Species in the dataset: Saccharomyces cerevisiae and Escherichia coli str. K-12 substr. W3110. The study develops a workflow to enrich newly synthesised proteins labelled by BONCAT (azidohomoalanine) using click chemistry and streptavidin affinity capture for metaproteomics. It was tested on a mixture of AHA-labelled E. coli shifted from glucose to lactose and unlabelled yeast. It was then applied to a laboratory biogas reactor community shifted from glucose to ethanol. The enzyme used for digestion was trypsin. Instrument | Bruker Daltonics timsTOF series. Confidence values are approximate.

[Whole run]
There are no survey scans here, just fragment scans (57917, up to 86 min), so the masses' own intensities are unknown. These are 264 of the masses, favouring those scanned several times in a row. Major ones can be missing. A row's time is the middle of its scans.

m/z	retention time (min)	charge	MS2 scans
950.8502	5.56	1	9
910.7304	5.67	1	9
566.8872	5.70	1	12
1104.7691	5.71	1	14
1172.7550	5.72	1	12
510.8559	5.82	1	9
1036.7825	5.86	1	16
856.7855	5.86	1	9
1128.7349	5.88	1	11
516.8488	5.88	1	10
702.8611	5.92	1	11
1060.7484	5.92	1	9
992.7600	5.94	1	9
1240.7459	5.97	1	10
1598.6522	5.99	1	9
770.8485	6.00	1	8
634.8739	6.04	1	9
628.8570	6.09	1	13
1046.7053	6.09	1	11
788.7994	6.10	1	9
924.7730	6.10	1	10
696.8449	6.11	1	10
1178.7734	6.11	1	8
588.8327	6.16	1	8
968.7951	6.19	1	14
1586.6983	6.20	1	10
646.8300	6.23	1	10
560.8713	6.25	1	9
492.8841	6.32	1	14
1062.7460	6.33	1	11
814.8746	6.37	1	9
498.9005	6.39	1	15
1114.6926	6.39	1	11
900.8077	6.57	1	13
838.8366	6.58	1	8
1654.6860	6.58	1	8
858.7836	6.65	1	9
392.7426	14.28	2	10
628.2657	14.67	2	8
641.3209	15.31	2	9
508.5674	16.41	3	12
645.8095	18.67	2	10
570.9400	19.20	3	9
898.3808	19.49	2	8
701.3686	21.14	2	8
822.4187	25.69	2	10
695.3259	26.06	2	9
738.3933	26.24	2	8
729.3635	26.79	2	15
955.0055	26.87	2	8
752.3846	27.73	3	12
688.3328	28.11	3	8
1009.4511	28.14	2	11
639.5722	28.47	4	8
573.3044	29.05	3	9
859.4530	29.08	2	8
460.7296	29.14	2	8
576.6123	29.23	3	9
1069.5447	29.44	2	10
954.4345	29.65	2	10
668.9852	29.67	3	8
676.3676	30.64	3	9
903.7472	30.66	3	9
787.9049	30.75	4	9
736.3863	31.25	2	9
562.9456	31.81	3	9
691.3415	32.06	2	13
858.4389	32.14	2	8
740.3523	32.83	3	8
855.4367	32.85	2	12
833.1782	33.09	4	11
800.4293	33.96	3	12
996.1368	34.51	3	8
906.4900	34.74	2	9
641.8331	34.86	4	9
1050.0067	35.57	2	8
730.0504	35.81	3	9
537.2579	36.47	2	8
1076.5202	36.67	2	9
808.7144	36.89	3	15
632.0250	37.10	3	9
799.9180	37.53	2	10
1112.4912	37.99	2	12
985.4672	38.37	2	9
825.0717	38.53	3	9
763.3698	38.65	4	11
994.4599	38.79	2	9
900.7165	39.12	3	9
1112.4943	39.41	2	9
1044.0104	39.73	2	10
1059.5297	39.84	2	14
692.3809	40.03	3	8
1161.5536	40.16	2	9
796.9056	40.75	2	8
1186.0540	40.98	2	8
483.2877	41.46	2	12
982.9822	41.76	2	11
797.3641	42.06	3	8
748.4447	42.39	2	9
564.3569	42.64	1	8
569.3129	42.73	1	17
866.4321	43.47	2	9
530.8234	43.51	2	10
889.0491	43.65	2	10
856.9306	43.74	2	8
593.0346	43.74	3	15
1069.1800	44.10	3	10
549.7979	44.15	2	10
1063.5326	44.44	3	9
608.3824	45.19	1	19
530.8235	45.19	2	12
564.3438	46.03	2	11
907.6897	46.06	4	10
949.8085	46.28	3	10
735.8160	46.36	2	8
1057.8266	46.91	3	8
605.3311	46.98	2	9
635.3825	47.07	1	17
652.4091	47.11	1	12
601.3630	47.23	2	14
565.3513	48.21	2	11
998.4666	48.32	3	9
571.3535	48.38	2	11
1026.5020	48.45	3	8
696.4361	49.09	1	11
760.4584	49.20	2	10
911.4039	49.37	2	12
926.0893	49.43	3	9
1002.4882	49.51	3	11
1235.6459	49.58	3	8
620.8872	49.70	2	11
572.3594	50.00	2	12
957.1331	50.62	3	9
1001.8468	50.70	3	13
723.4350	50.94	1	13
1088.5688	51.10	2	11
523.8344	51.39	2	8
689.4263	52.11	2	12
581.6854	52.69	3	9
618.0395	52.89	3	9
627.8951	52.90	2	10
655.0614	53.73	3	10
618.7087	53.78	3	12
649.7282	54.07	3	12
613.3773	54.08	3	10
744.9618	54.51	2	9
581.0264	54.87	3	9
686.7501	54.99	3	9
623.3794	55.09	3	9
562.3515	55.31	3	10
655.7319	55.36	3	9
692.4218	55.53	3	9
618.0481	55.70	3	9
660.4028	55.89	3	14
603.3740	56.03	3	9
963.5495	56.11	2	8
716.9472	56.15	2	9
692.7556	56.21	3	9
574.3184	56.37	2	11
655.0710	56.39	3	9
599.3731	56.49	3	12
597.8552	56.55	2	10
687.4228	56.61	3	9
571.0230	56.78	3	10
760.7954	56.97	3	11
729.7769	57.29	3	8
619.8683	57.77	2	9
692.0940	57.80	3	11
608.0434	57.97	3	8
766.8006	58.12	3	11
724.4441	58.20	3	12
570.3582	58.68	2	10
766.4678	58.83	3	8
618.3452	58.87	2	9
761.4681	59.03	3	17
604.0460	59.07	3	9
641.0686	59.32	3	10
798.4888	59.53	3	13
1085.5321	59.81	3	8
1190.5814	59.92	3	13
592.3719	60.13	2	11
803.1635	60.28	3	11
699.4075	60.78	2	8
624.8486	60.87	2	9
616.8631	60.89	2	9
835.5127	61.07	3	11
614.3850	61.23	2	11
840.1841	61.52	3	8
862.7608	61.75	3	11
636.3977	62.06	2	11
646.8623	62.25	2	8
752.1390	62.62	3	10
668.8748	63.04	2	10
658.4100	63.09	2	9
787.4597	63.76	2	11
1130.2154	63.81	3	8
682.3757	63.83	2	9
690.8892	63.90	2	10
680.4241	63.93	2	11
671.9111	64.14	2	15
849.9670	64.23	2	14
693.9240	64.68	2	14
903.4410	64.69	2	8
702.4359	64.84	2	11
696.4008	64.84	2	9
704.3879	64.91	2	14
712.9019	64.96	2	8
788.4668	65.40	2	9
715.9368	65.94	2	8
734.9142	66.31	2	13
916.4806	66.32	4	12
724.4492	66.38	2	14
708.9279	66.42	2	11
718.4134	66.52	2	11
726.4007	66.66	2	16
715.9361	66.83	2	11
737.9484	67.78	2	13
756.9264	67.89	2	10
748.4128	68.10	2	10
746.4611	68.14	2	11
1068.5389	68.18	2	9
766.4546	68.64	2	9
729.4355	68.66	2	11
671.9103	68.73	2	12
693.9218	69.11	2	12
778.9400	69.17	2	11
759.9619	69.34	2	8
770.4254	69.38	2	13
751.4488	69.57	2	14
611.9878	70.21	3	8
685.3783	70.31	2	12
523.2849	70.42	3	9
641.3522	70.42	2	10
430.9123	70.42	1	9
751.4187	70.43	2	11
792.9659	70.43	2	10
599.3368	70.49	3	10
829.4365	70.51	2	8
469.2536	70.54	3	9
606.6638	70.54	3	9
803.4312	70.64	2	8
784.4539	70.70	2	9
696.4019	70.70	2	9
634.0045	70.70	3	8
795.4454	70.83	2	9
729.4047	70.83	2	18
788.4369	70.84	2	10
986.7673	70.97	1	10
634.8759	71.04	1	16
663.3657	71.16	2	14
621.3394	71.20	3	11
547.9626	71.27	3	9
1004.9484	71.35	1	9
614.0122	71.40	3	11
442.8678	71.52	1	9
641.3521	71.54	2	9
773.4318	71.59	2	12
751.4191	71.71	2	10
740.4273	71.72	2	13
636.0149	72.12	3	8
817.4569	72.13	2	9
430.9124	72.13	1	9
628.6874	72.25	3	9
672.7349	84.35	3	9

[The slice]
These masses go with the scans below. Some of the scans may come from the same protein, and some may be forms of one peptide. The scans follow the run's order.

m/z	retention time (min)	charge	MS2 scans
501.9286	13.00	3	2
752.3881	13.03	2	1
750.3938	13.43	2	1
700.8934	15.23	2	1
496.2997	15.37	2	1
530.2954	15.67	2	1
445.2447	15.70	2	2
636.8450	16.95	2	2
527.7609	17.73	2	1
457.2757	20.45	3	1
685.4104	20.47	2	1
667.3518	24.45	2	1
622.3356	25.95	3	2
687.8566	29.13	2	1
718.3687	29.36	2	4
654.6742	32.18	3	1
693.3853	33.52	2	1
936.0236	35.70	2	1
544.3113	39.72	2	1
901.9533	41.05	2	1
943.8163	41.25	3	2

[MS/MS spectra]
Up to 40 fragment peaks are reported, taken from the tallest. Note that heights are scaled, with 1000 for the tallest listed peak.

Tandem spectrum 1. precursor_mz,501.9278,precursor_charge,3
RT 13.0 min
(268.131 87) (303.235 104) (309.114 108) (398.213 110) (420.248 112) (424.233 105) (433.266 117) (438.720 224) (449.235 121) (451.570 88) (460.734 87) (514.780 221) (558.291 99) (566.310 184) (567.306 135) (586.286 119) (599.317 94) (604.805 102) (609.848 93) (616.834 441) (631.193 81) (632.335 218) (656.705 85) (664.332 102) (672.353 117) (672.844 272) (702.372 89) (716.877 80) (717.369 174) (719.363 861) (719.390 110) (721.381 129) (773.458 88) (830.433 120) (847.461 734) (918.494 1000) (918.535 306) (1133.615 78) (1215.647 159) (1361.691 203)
Fragment matches: 632.335 is y5, 719.363 is y6 +S, 847.461 is y7 +K, 424.233 is y7++, 918.494 is y8 +A, 566.310 is y10++ +NV, 616.834 is y11++ +T, 1361.691 is y12 +E, 716.877 is y13++ +A, 586.286 is b6, 830.433 is y7-NH3, 1215.647 is y11-NH3, 672.353 is y12-H2O++, 672.844 is y12-NH3++, 558.291 is a6
Match: AAETNVAKSEAEKR - 0.99

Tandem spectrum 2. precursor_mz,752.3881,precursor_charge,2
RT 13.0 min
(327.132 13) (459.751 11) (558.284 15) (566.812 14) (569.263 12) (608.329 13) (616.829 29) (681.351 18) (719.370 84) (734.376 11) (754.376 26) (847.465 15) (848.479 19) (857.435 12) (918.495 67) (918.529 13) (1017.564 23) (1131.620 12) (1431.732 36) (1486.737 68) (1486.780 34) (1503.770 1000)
Same neutral mass as scan 1, in a different charge state and at about the same time. The peaks in common include that scan's y6, y7, y8 and y11++.
Fragment matches: 719.370 is y6, 847.465 is y7 +K, 918.495 is y8 +A, 459.751 is y8++, 1017.564 is y9 +V, 616.829 is y11++ +TN, 681.351 is y12++ +E, 1503.770 is precursor
Match: AAETNVAKSEAEKR - 0.99

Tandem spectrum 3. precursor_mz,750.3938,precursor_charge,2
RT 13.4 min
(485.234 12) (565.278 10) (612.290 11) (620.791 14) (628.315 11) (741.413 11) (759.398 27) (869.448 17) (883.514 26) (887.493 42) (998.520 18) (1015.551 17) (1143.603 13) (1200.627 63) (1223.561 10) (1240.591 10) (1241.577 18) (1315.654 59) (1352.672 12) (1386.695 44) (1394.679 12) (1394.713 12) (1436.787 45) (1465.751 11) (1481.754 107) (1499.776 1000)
Fragment matches: 759.398 is y6, 887.493 is y7 +K, 1015.551 is y8 +Q, 1143.603 is y9 +Q, 1200.627 is y10 +G, 1315.654 is y11 +D, 1386.695 is y12 +A, 485.234 is b5, 869.448 is b8 +QKQ, 1240.591 is b11 +ENQ, 998.520 is y8-NH3, 1223.561 is b11-NH3, 612.290 is b11-NH3++, 1499.776 is precursor
Match: IADGQQKQENQIK - 0.99

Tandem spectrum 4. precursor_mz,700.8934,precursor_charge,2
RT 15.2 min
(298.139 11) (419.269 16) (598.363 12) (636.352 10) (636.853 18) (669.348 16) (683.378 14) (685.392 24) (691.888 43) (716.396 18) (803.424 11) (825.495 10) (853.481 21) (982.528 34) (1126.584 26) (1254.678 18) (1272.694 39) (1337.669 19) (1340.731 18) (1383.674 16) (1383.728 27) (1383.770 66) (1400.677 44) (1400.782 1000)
Fragment matches: 419.269 is y4, 716.396 is y7 +PAE, 803.424 is y8 +S, 598.363 is b5, 685.392 is b6 +S, 853.481 is b8 +PA, 982.528 is b9 +E, 1126.584 is b11 +GS, 1254.678 is b12 +K, 825.495 is a8, 691.888 is precursor-H2O++, 1400.782 is precursor
Match: RLNTLSPAEGSKK - 0.90

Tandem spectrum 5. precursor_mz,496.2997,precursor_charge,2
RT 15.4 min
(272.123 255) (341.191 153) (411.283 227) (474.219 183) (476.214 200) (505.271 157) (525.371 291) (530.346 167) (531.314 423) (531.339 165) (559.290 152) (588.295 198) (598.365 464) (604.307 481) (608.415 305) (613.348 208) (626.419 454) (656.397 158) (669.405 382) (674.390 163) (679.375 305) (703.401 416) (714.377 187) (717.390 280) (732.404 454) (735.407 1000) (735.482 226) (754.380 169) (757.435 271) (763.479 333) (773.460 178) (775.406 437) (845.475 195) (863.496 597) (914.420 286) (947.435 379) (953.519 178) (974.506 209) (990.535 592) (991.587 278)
Fragment matches: 531.314 is y5, 735.407 is y7 +GF, 863.496 is y8 +K, 732.404 is b7, 845.475 is b8 +I, 717.390 is y7-H2O, 991.587 is precursor, 272.123 is int(AEA)
Match: KKGFAEAIK - 0.99

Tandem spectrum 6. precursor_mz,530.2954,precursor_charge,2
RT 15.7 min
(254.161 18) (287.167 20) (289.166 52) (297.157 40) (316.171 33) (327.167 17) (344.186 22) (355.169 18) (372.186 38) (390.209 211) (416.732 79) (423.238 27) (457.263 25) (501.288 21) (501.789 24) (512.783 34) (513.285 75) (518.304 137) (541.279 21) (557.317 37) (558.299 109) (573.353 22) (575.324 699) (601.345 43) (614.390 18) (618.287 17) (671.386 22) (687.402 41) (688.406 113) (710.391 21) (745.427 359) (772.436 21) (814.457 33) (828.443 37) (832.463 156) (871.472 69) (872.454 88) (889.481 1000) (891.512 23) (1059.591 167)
Fragment matches: 289.166 is y3 +GGR, 390.209 is y4 +T, 518.304 is y5 +K, 575.324 is y6 +G, 688.406 is y7 +L, 745.427 is y8 +G, 832.463 is y9 +S, 416.732 is y9++, 889.481 is y10 +G, 501.789 is y11++ +I, 372.186 is b5, 828.443 is b10, 557.317 is y6-H2O, 558.299 is y6-NH3, 671.386 is y7-NH3, 814.457 is y9-H2O, 871.472 is y10-H2O, 872.454 is y10-NH3, 297.157 is b4-H2O, 1059.591 is precursor
Match: GIGSGLGKTGGR - 0.99

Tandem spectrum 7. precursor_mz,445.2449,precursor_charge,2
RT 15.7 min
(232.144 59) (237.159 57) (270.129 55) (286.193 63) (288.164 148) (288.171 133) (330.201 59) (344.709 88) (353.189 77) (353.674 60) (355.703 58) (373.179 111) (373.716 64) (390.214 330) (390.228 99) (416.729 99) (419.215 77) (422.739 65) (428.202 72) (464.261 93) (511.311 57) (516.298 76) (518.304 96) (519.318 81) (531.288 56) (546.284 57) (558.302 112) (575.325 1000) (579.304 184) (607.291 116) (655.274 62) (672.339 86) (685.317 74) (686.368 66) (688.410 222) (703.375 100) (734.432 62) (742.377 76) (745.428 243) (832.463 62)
Against scan 6, this peptide measures about 170.10 Da lighter. Recurring here: that scan's y4, y5, y6, y7, y8, y9 and y9++.
Fragment matches: 232.144 is y2 +GR, 390.214 is y4 +TG, 518.304 is y5 +K, 575.325 is y6 +G, 288.164 is y6++, 688.410 is y7 +L, 344.709 is y7++, 745.428 is y8 +G, 832.463 is y9 +S, 416.729 is y9++, 373.179 is y4-NH3, 558.302 is y6-NH3
Match: GSGLGKTGGR - 0.99

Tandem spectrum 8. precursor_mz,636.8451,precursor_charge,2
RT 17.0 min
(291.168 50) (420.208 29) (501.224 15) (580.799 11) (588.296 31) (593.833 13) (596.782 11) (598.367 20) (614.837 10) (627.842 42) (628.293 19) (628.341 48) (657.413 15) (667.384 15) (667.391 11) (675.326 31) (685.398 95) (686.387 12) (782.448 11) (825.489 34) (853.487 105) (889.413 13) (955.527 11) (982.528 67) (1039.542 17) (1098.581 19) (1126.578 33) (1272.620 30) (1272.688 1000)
Against scan 4, this peptide measures about 128.10 Da lighter. Recurring here: that scan's b5, b6, b8, b9 and b11. Shifted by that mass: scan 4's y4 to 291.168 (y3 here), y7 to 588.296 (y6 here), y8 to 675.326 (y7 here).
Fragment matches: 291.168 is y3 +GSK, 420.208 is y4 +E, 588.296 is y6 +PA, 675.326 is y7 +S, 598.367 is b5, 685.398 is b6 +S, 782.448 is b7 +P, 853.487 is b8 +A, 982.528 is b9 +E, 1039.542 is b10 +G, 1126.578 is b11 +S, 1098.581 is y11-H2O, 667.391 is b6-H2O, 825.489 is a8, 627.842 is precursor-H2O++, 628.341 is precursor-NH3++, 1272.688 is precursor
Match: RLNTLSPAEGSK - 0.99

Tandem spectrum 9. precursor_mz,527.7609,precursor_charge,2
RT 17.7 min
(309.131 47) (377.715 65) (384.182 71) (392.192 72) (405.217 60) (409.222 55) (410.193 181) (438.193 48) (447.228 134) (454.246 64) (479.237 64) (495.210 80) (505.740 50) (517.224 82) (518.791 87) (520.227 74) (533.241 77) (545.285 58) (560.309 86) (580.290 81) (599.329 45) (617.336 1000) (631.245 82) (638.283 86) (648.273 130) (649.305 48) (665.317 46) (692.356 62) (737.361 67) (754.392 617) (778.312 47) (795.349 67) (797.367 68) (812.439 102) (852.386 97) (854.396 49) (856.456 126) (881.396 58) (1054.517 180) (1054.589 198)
Fragment matches: 447.228 is y4, 560.309 is y5 +L, 617.336 is y6 +G, 754.392 is y7 +H, 438.193 is b4, 495.210 is b5 +G, 665.317 is b7 +LG, 599.329 is y6-H2O, 737.361 is y7-NH3, 410.193 is a4, 1054.517 is precursor
Match: GGWHGLGNTR - 0.99

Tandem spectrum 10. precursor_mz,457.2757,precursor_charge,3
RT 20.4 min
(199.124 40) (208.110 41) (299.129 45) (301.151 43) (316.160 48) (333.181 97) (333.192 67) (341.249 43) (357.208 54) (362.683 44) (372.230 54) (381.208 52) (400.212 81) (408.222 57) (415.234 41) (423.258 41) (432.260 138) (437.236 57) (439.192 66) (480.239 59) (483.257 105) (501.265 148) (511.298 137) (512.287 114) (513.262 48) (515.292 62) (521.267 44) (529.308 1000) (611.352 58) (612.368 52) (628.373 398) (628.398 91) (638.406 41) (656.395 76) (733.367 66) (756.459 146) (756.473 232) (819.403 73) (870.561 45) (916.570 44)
Fragment matches: 333.192 is y3 +GTR, 432.260 is y4 +V, 529.308 is y5 +P, 628.373 is y6 +V, 756.473 is y7 +K, 301.151 is b3 +GKD, 400.212 is b4 +V, 501.265 is b5 +T, 316.160 is y3-NH3, 415.234 is y4-NH3, 511.298 is y5-H2O, 512.287 is y5-NH3, 611.352 is y6-NH3, 483.257 is b5-H2O
Match: GKDVTIKVPVGTR - 0.99

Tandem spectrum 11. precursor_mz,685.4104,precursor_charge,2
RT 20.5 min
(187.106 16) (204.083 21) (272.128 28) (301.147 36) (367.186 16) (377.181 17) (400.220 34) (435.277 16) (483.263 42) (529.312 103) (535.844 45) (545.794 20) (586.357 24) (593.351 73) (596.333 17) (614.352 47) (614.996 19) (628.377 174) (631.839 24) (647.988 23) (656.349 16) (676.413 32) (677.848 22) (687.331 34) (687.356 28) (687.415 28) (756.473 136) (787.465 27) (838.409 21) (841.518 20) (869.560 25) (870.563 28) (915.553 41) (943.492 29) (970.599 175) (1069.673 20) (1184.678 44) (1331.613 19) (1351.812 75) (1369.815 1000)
Same neutral mass as scan 10, at another charge and at about the same time. Recurring here: scan 10's b3, b4, y5, y6 and y7.
Fragment matches: 529.312 is y5, 628.377 is y6 +V, 756.473 is y7 +K, 869.560 is y8 +I, 435.277 is y8++, 970.599 is y9 +T, 1069.673 is y10 +V, 1184.678 is y11 +D, 301.147 is b3 +GKD, 400.220 is b4 +V, 614.352 is b6 +TI, 841.518 is b8 +KV, 483.263 is b5-H2O, 596.333 is b6-H2O, 586.357 is a6, 676.413 is precursor-H2O++, 1369.815 is precursor, 870.563 is y8 M+1
Match: GKDVTIKVPVGTR - 0.99

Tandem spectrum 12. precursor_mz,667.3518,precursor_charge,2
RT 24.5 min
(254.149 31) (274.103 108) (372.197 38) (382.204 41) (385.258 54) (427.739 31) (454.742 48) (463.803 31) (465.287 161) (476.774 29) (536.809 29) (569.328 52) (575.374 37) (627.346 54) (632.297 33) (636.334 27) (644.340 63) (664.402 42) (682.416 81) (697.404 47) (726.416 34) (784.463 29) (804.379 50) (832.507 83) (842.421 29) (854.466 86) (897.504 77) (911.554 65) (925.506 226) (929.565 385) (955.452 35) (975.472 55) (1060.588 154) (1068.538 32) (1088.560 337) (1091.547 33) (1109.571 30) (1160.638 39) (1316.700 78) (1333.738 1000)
Fragment matches: 575.374 is y5, 832.507 is y7 +EK, 929.565 is y8 +P, 465.287 is y8++, 274.103 is b3 +DGT, 911.554 is y8-H2O, 955.452 is b9-H2O, 1068.538 is b10-H2O, 569.328 is int(PEKLT), 682.416 is int(PEKLTL)
Match: DGTMPEKLTLTK - 0.90
Probable co-eluting peptide: ILREDVQAYVK, charge 2, m/z 667.38; its peaks: 627.346 is b5, 726.416 is b6, 854.466 is b7, 925.506 is b8

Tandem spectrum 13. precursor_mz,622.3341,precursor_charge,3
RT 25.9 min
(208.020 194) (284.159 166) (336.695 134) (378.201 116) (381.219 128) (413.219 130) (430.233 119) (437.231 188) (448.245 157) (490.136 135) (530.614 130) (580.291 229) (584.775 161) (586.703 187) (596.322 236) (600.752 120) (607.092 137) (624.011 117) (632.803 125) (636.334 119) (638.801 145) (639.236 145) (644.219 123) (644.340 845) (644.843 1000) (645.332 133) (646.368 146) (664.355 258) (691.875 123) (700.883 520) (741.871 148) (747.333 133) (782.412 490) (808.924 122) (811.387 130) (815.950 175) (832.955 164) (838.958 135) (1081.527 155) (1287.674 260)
Fragment matches: 646.368 is y5, 1287.674 is y11, 644.340 is y11++, 700.883 is y12++ +L, 782.412 is y13++ +Y, 838.958 is y14++ +L, 691.875 is y12-H2O++, 284.159 is b3-H2O, 378.201 is int(TLY), 644.843 is y11++ M+1
Match: STLYLPDTAKEELEKK - 0.90

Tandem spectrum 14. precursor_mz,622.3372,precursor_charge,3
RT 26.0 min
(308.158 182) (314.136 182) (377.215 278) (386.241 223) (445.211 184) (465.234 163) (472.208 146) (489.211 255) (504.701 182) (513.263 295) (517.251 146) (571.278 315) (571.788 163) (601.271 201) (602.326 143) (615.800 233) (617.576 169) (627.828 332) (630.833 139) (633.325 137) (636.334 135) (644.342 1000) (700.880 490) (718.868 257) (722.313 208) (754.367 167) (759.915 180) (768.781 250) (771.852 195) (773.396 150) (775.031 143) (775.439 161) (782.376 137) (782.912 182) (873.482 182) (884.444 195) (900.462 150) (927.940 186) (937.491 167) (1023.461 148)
Fragment matches: 644.342 is y11++, 700.880 is y12++ +L, 465.234 is b4, 386.241 is y3-H2O, 314.136 is int(PDT), 513.263 is int(PDTAK)
Match: STLYLPDTAKEELEKK - 0.60

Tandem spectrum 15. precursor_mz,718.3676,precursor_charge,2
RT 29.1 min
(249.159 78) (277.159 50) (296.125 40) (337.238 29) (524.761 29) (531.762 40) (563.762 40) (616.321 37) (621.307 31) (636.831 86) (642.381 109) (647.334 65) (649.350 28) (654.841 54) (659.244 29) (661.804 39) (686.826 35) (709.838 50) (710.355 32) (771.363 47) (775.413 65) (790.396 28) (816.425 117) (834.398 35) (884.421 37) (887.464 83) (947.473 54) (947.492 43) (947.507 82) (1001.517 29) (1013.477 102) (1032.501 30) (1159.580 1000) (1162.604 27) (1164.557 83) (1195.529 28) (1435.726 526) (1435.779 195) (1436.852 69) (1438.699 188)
Fragment matches: 647.334 is y5, 775.413 is y6 +K, 947.507 is y8 +TA, 531.762 is y9++ +D, 1159.580 is y10 +P, 636.831 is y11++ +L, 277.159 is b2 +YL, 249.159 is a2, 1435.726 is precursor
Match: YLPDTAKEELEK - 0.99

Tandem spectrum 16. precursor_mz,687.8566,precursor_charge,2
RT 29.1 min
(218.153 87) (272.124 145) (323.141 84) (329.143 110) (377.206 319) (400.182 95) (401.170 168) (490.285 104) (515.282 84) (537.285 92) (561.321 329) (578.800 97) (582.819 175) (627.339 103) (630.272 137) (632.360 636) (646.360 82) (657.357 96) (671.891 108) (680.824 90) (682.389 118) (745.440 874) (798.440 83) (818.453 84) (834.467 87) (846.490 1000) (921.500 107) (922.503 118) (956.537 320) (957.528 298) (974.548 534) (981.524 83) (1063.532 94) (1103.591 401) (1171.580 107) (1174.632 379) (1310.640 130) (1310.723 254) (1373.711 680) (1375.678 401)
Fragment matches: 377.206 is y3 +TEK, 490.285 is y4 +L, 561.321 is y5 +A, 632.360 is y6 +A, 745.440 is y7 +L, 846.490 is y8 +T, 974.548 is y9 +Q, 1103.591 is y10 +E, 1174.632 is y11 +A, 272.124 is b3 +AEA, 401.170 is b4 +E, 630.272 is b6 +QT, 956.537 is y9-H2O, 957.528 is y9-NH3, 329.143 is int(AEQ)
Match: AEAEQTLAALTEK - 0.99

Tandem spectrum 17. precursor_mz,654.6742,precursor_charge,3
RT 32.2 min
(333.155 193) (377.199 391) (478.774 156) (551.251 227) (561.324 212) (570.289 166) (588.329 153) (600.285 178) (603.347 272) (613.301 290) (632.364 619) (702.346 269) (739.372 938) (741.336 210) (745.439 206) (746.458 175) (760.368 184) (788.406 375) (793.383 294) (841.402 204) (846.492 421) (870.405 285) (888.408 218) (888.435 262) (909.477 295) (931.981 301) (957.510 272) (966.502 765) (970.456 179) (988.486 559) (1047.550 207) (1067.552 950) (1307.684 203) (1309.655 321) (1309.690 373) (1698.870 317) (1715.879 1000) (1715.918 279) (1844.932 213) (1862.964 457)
Relative to scan 16, this peptide measures about 587.30 Da heavier. Recurring here: that scan's y3, y5, y6, y7 and y8. Moved by the same mass: that scan's b4 to 988.486 (b9 here).
Fragment matches: 377.199 is y3 +TEK, 561.324 is y5 +AL, 632.364 is y6 +A, 745.439 is y7 +L, 846.492 is y8 +T, 1715.879 is y16, 1862.964 is y17 +F, 931.981 is y17++, 588.329 is b5, 788.406 is b7 +AE, 988.486 is b9 +AE, 957.510 is y9-NH3, 478.774 is y9-H2O++, 1698.870 is y16-NH3, 1844.932 is y17-H2O, 970.456 is b9-H2O, 600.285 is b11-H2O++, 333.155 is int(FAN)
Match: VFANRAEAEQTLAALTEK - 0.90
Probable co-eluting peptide: ELTGGIYFGQPK, charge 2, m/z 655.34; its peaks: 739.372 is y6, 909.477 is y8, 966.502 is y9, 1067.552 is y10

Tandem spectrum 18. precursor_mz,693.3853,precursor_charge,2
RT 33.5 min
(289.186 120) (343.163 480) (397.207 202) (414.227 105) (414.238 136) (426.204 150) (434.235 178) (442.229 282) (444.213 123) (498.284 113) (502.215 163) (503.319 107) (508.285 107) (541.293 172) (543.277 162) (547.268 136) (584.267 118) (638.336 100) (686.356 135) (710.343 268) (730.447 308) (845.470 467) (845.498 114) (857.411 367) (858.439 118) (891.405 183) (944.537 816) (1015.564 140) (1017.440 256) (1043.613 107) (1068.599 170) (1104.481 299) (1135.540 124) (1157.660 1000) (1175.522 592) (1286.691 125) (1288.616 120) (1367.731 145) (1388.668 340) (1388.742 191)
Fragment matches: 289.186 is y3 +KAA, 503.319 is y5 +TL, 730.447 is y7 +LN, 845.470 is y8 +D, 944.537 is y9 +V, 1043.613 is y10 +V, 1157.660 is y12 +GG, 1286.691 is y13 +E, 343.163 is b4, 442.229 is b5 +V, 541.293 is b6 +V, 414.238 is y8-H2O++
Match: VEGGVVDLNTLKAA - 0.99

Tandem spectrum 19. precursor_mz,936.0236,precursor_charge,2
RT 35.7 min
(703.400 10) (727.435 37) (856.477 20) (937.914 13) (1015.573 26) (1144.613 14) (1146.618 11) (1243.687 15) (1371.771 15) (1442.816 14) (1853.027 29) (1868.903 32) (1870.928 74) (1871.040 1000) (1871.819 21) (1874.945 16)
Fragment matches: 703.400 is y6, 1015.573 is y10, 1144.613 is y11 +E, 1243.687 is y12 +V, 1371.771 is y13 +K, 1442.816 is y14 +A, 727.435 is b7, 856.477 is b8 +E, 1871.040 is precursor
Match: LSDLAKVEGGVVDLNTLK - 0.90

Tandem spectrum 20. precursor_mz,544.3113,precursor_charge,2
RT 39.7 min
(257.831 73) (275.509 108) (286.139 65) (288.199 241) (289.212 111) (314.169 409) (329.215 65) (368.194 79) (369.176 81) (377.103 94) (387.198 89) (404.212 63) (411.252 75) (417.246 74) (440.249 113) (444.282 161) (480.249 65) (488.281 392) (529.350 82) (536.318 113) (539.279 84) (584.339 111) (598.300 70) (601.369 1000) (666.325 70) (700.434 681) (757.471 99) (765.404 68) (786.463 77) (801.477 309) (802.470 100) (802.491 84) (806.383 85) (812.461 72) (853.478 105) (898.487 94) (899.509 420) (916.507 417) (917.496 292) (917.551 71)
Fragment matches: 288.199 is y2 +LR, 417.246 is y3 +E, 488.281 is y4 +A, 601.369 is y5 +L, 700.434 is y6 +V, 801.477 is y7 +T, 916.507 is y8 +D, 286.139 is b3 +GID, 584.339 is y5-NH3, 898.487 is y8-H2O, 369.176 is b4-H2O, 314.169 is int(LAE)
Match: GIDTVLAELR selected as M+1 - 0.90

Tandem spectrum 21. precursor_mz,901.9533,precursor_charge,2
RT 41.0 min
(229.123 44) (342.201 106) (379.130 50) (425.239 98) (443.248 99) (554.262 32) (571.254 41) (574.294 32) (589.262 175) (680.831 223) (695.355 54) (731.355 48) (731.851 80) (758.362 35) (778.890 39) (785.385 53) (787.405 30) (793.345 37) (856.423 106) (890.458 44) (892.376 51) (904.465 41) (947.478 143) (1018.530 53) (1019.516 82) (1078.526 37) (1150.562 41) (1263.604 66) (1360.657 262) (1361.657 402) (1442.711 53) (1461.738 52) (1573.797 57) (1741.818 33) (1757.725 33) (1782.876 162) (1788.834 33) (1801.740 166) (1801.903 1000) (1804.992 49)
Fragment matches: 890.458 is y8, 947.478 is y9 +G, 1018.530 is y10 +A, 1263.604 is y12 +NM, 1360.657 is y13 +P, 680.831 is y13++, 731.355 is y14++ +T, 342.201 is b3 +VEL, 443.248 is b4 +T, 785.385 is b7 +PNM, 856.423 is b8 +A, 778.890 is y15-H2O++, 425.239 is b4-H2O, 731.851 is y14++ M+1, 1361.657 is y13 M+1
Match: VELTPNMAGPAFDALEK - 0.90

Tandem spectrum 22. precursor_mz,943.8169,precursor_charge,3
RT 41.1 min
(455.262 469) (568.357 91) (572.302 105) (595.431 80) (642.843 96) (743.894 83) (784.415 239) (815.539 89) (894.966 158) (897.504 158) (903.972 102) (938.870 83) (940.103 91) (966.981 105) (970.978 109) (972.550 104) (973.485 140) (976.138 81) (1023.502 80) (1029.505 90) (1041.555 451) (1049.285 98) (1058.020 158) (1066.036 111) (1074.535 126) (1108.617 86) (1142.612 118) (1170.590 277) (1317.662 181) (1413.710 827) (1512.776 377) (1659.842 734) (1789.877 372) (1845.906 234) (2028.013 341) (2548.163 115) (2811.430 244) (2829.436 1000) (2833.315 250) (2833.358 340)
Fragment matches: -
Match: no peptide assigned

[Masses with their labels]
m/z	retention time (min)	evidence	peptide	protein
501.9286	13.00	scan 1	AAETNVAKSEAEKR	ytfQ
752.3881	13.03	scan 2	AAETNVAKSEAEKR	ytfQ
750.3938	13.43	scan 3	IADGQQKQENQIK	ytfQ
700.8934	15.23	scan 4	RLNTLSPAEGSKK	rplO
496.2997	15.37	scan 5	KKGFAEAIK	ytfQ
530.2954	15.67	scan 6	GIGSGLGKTGGR	rplO
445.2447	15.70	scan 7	GSGLGKTGGR	rplO
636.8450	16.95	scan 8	RLNTLSPAEGSK	rplO
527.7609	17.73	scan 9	GGWHGLGNTR	obg (or a close relative)
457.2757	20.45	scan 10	GKDVTIKVPVGTR	obg (or a close relative)
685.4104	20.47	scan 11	GKDVTIKVPVGTR	obg (or a close relative)
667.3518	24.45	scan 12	DGTMPEKLTLTK	ytfQ
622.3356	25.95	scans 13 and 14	STLYLPDTAKEELEKK	ytfQ
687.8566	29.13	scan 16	AEAEQTLAALTEK	yfcZ
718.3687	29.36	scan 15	YLPDTAKEELEK	ytfQ
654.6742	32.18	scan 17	VFANRAEAEQTLAALTEK	yfcZ
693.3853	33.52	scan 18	VEGGVVDLNTLKAA	rplO
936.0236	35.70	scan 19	LSDLAKVEGGVVDLNTLK	rplO
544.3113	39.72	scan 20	GIDTVLAELR selected as M+1	rpmB
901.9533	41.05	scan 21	VELTPNMAGPAFDALEK	ytfQ
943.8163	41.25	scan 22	unknown	-

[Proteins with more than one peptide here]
- Scans 1, 2, 3, 5, 12, 13, 15 and 21: 7 peptides of Galactofuranose-binding protein YtfQ (ytfQ, P39325). These scans cover residues 39-52, 58-70, 168-176, 266-282 and 286-313 of its 318 residues. Scan 14 may belong here too.
- Scans 4, 6, 7, 8, 18 and 19: 6 peptides of Large ribosomal subunit protein uL15 (rplO, P02413). These scans cover residues 2-14, 22-33 and 79-98 of its 144 residues.
- Scans 9, 10 and 11: 2 peptides of GTPase Obg (obg, Q8X9K7). These scans cover residues 83-95 and 120-129 of its 390 residues. Each could also come from a close relative.
- Scans 16 and 17: 2 peptides of UPF0381 protein YfcZ (yfcZ, P0AD33). These scans cover residues 33-50 of its 94 residues.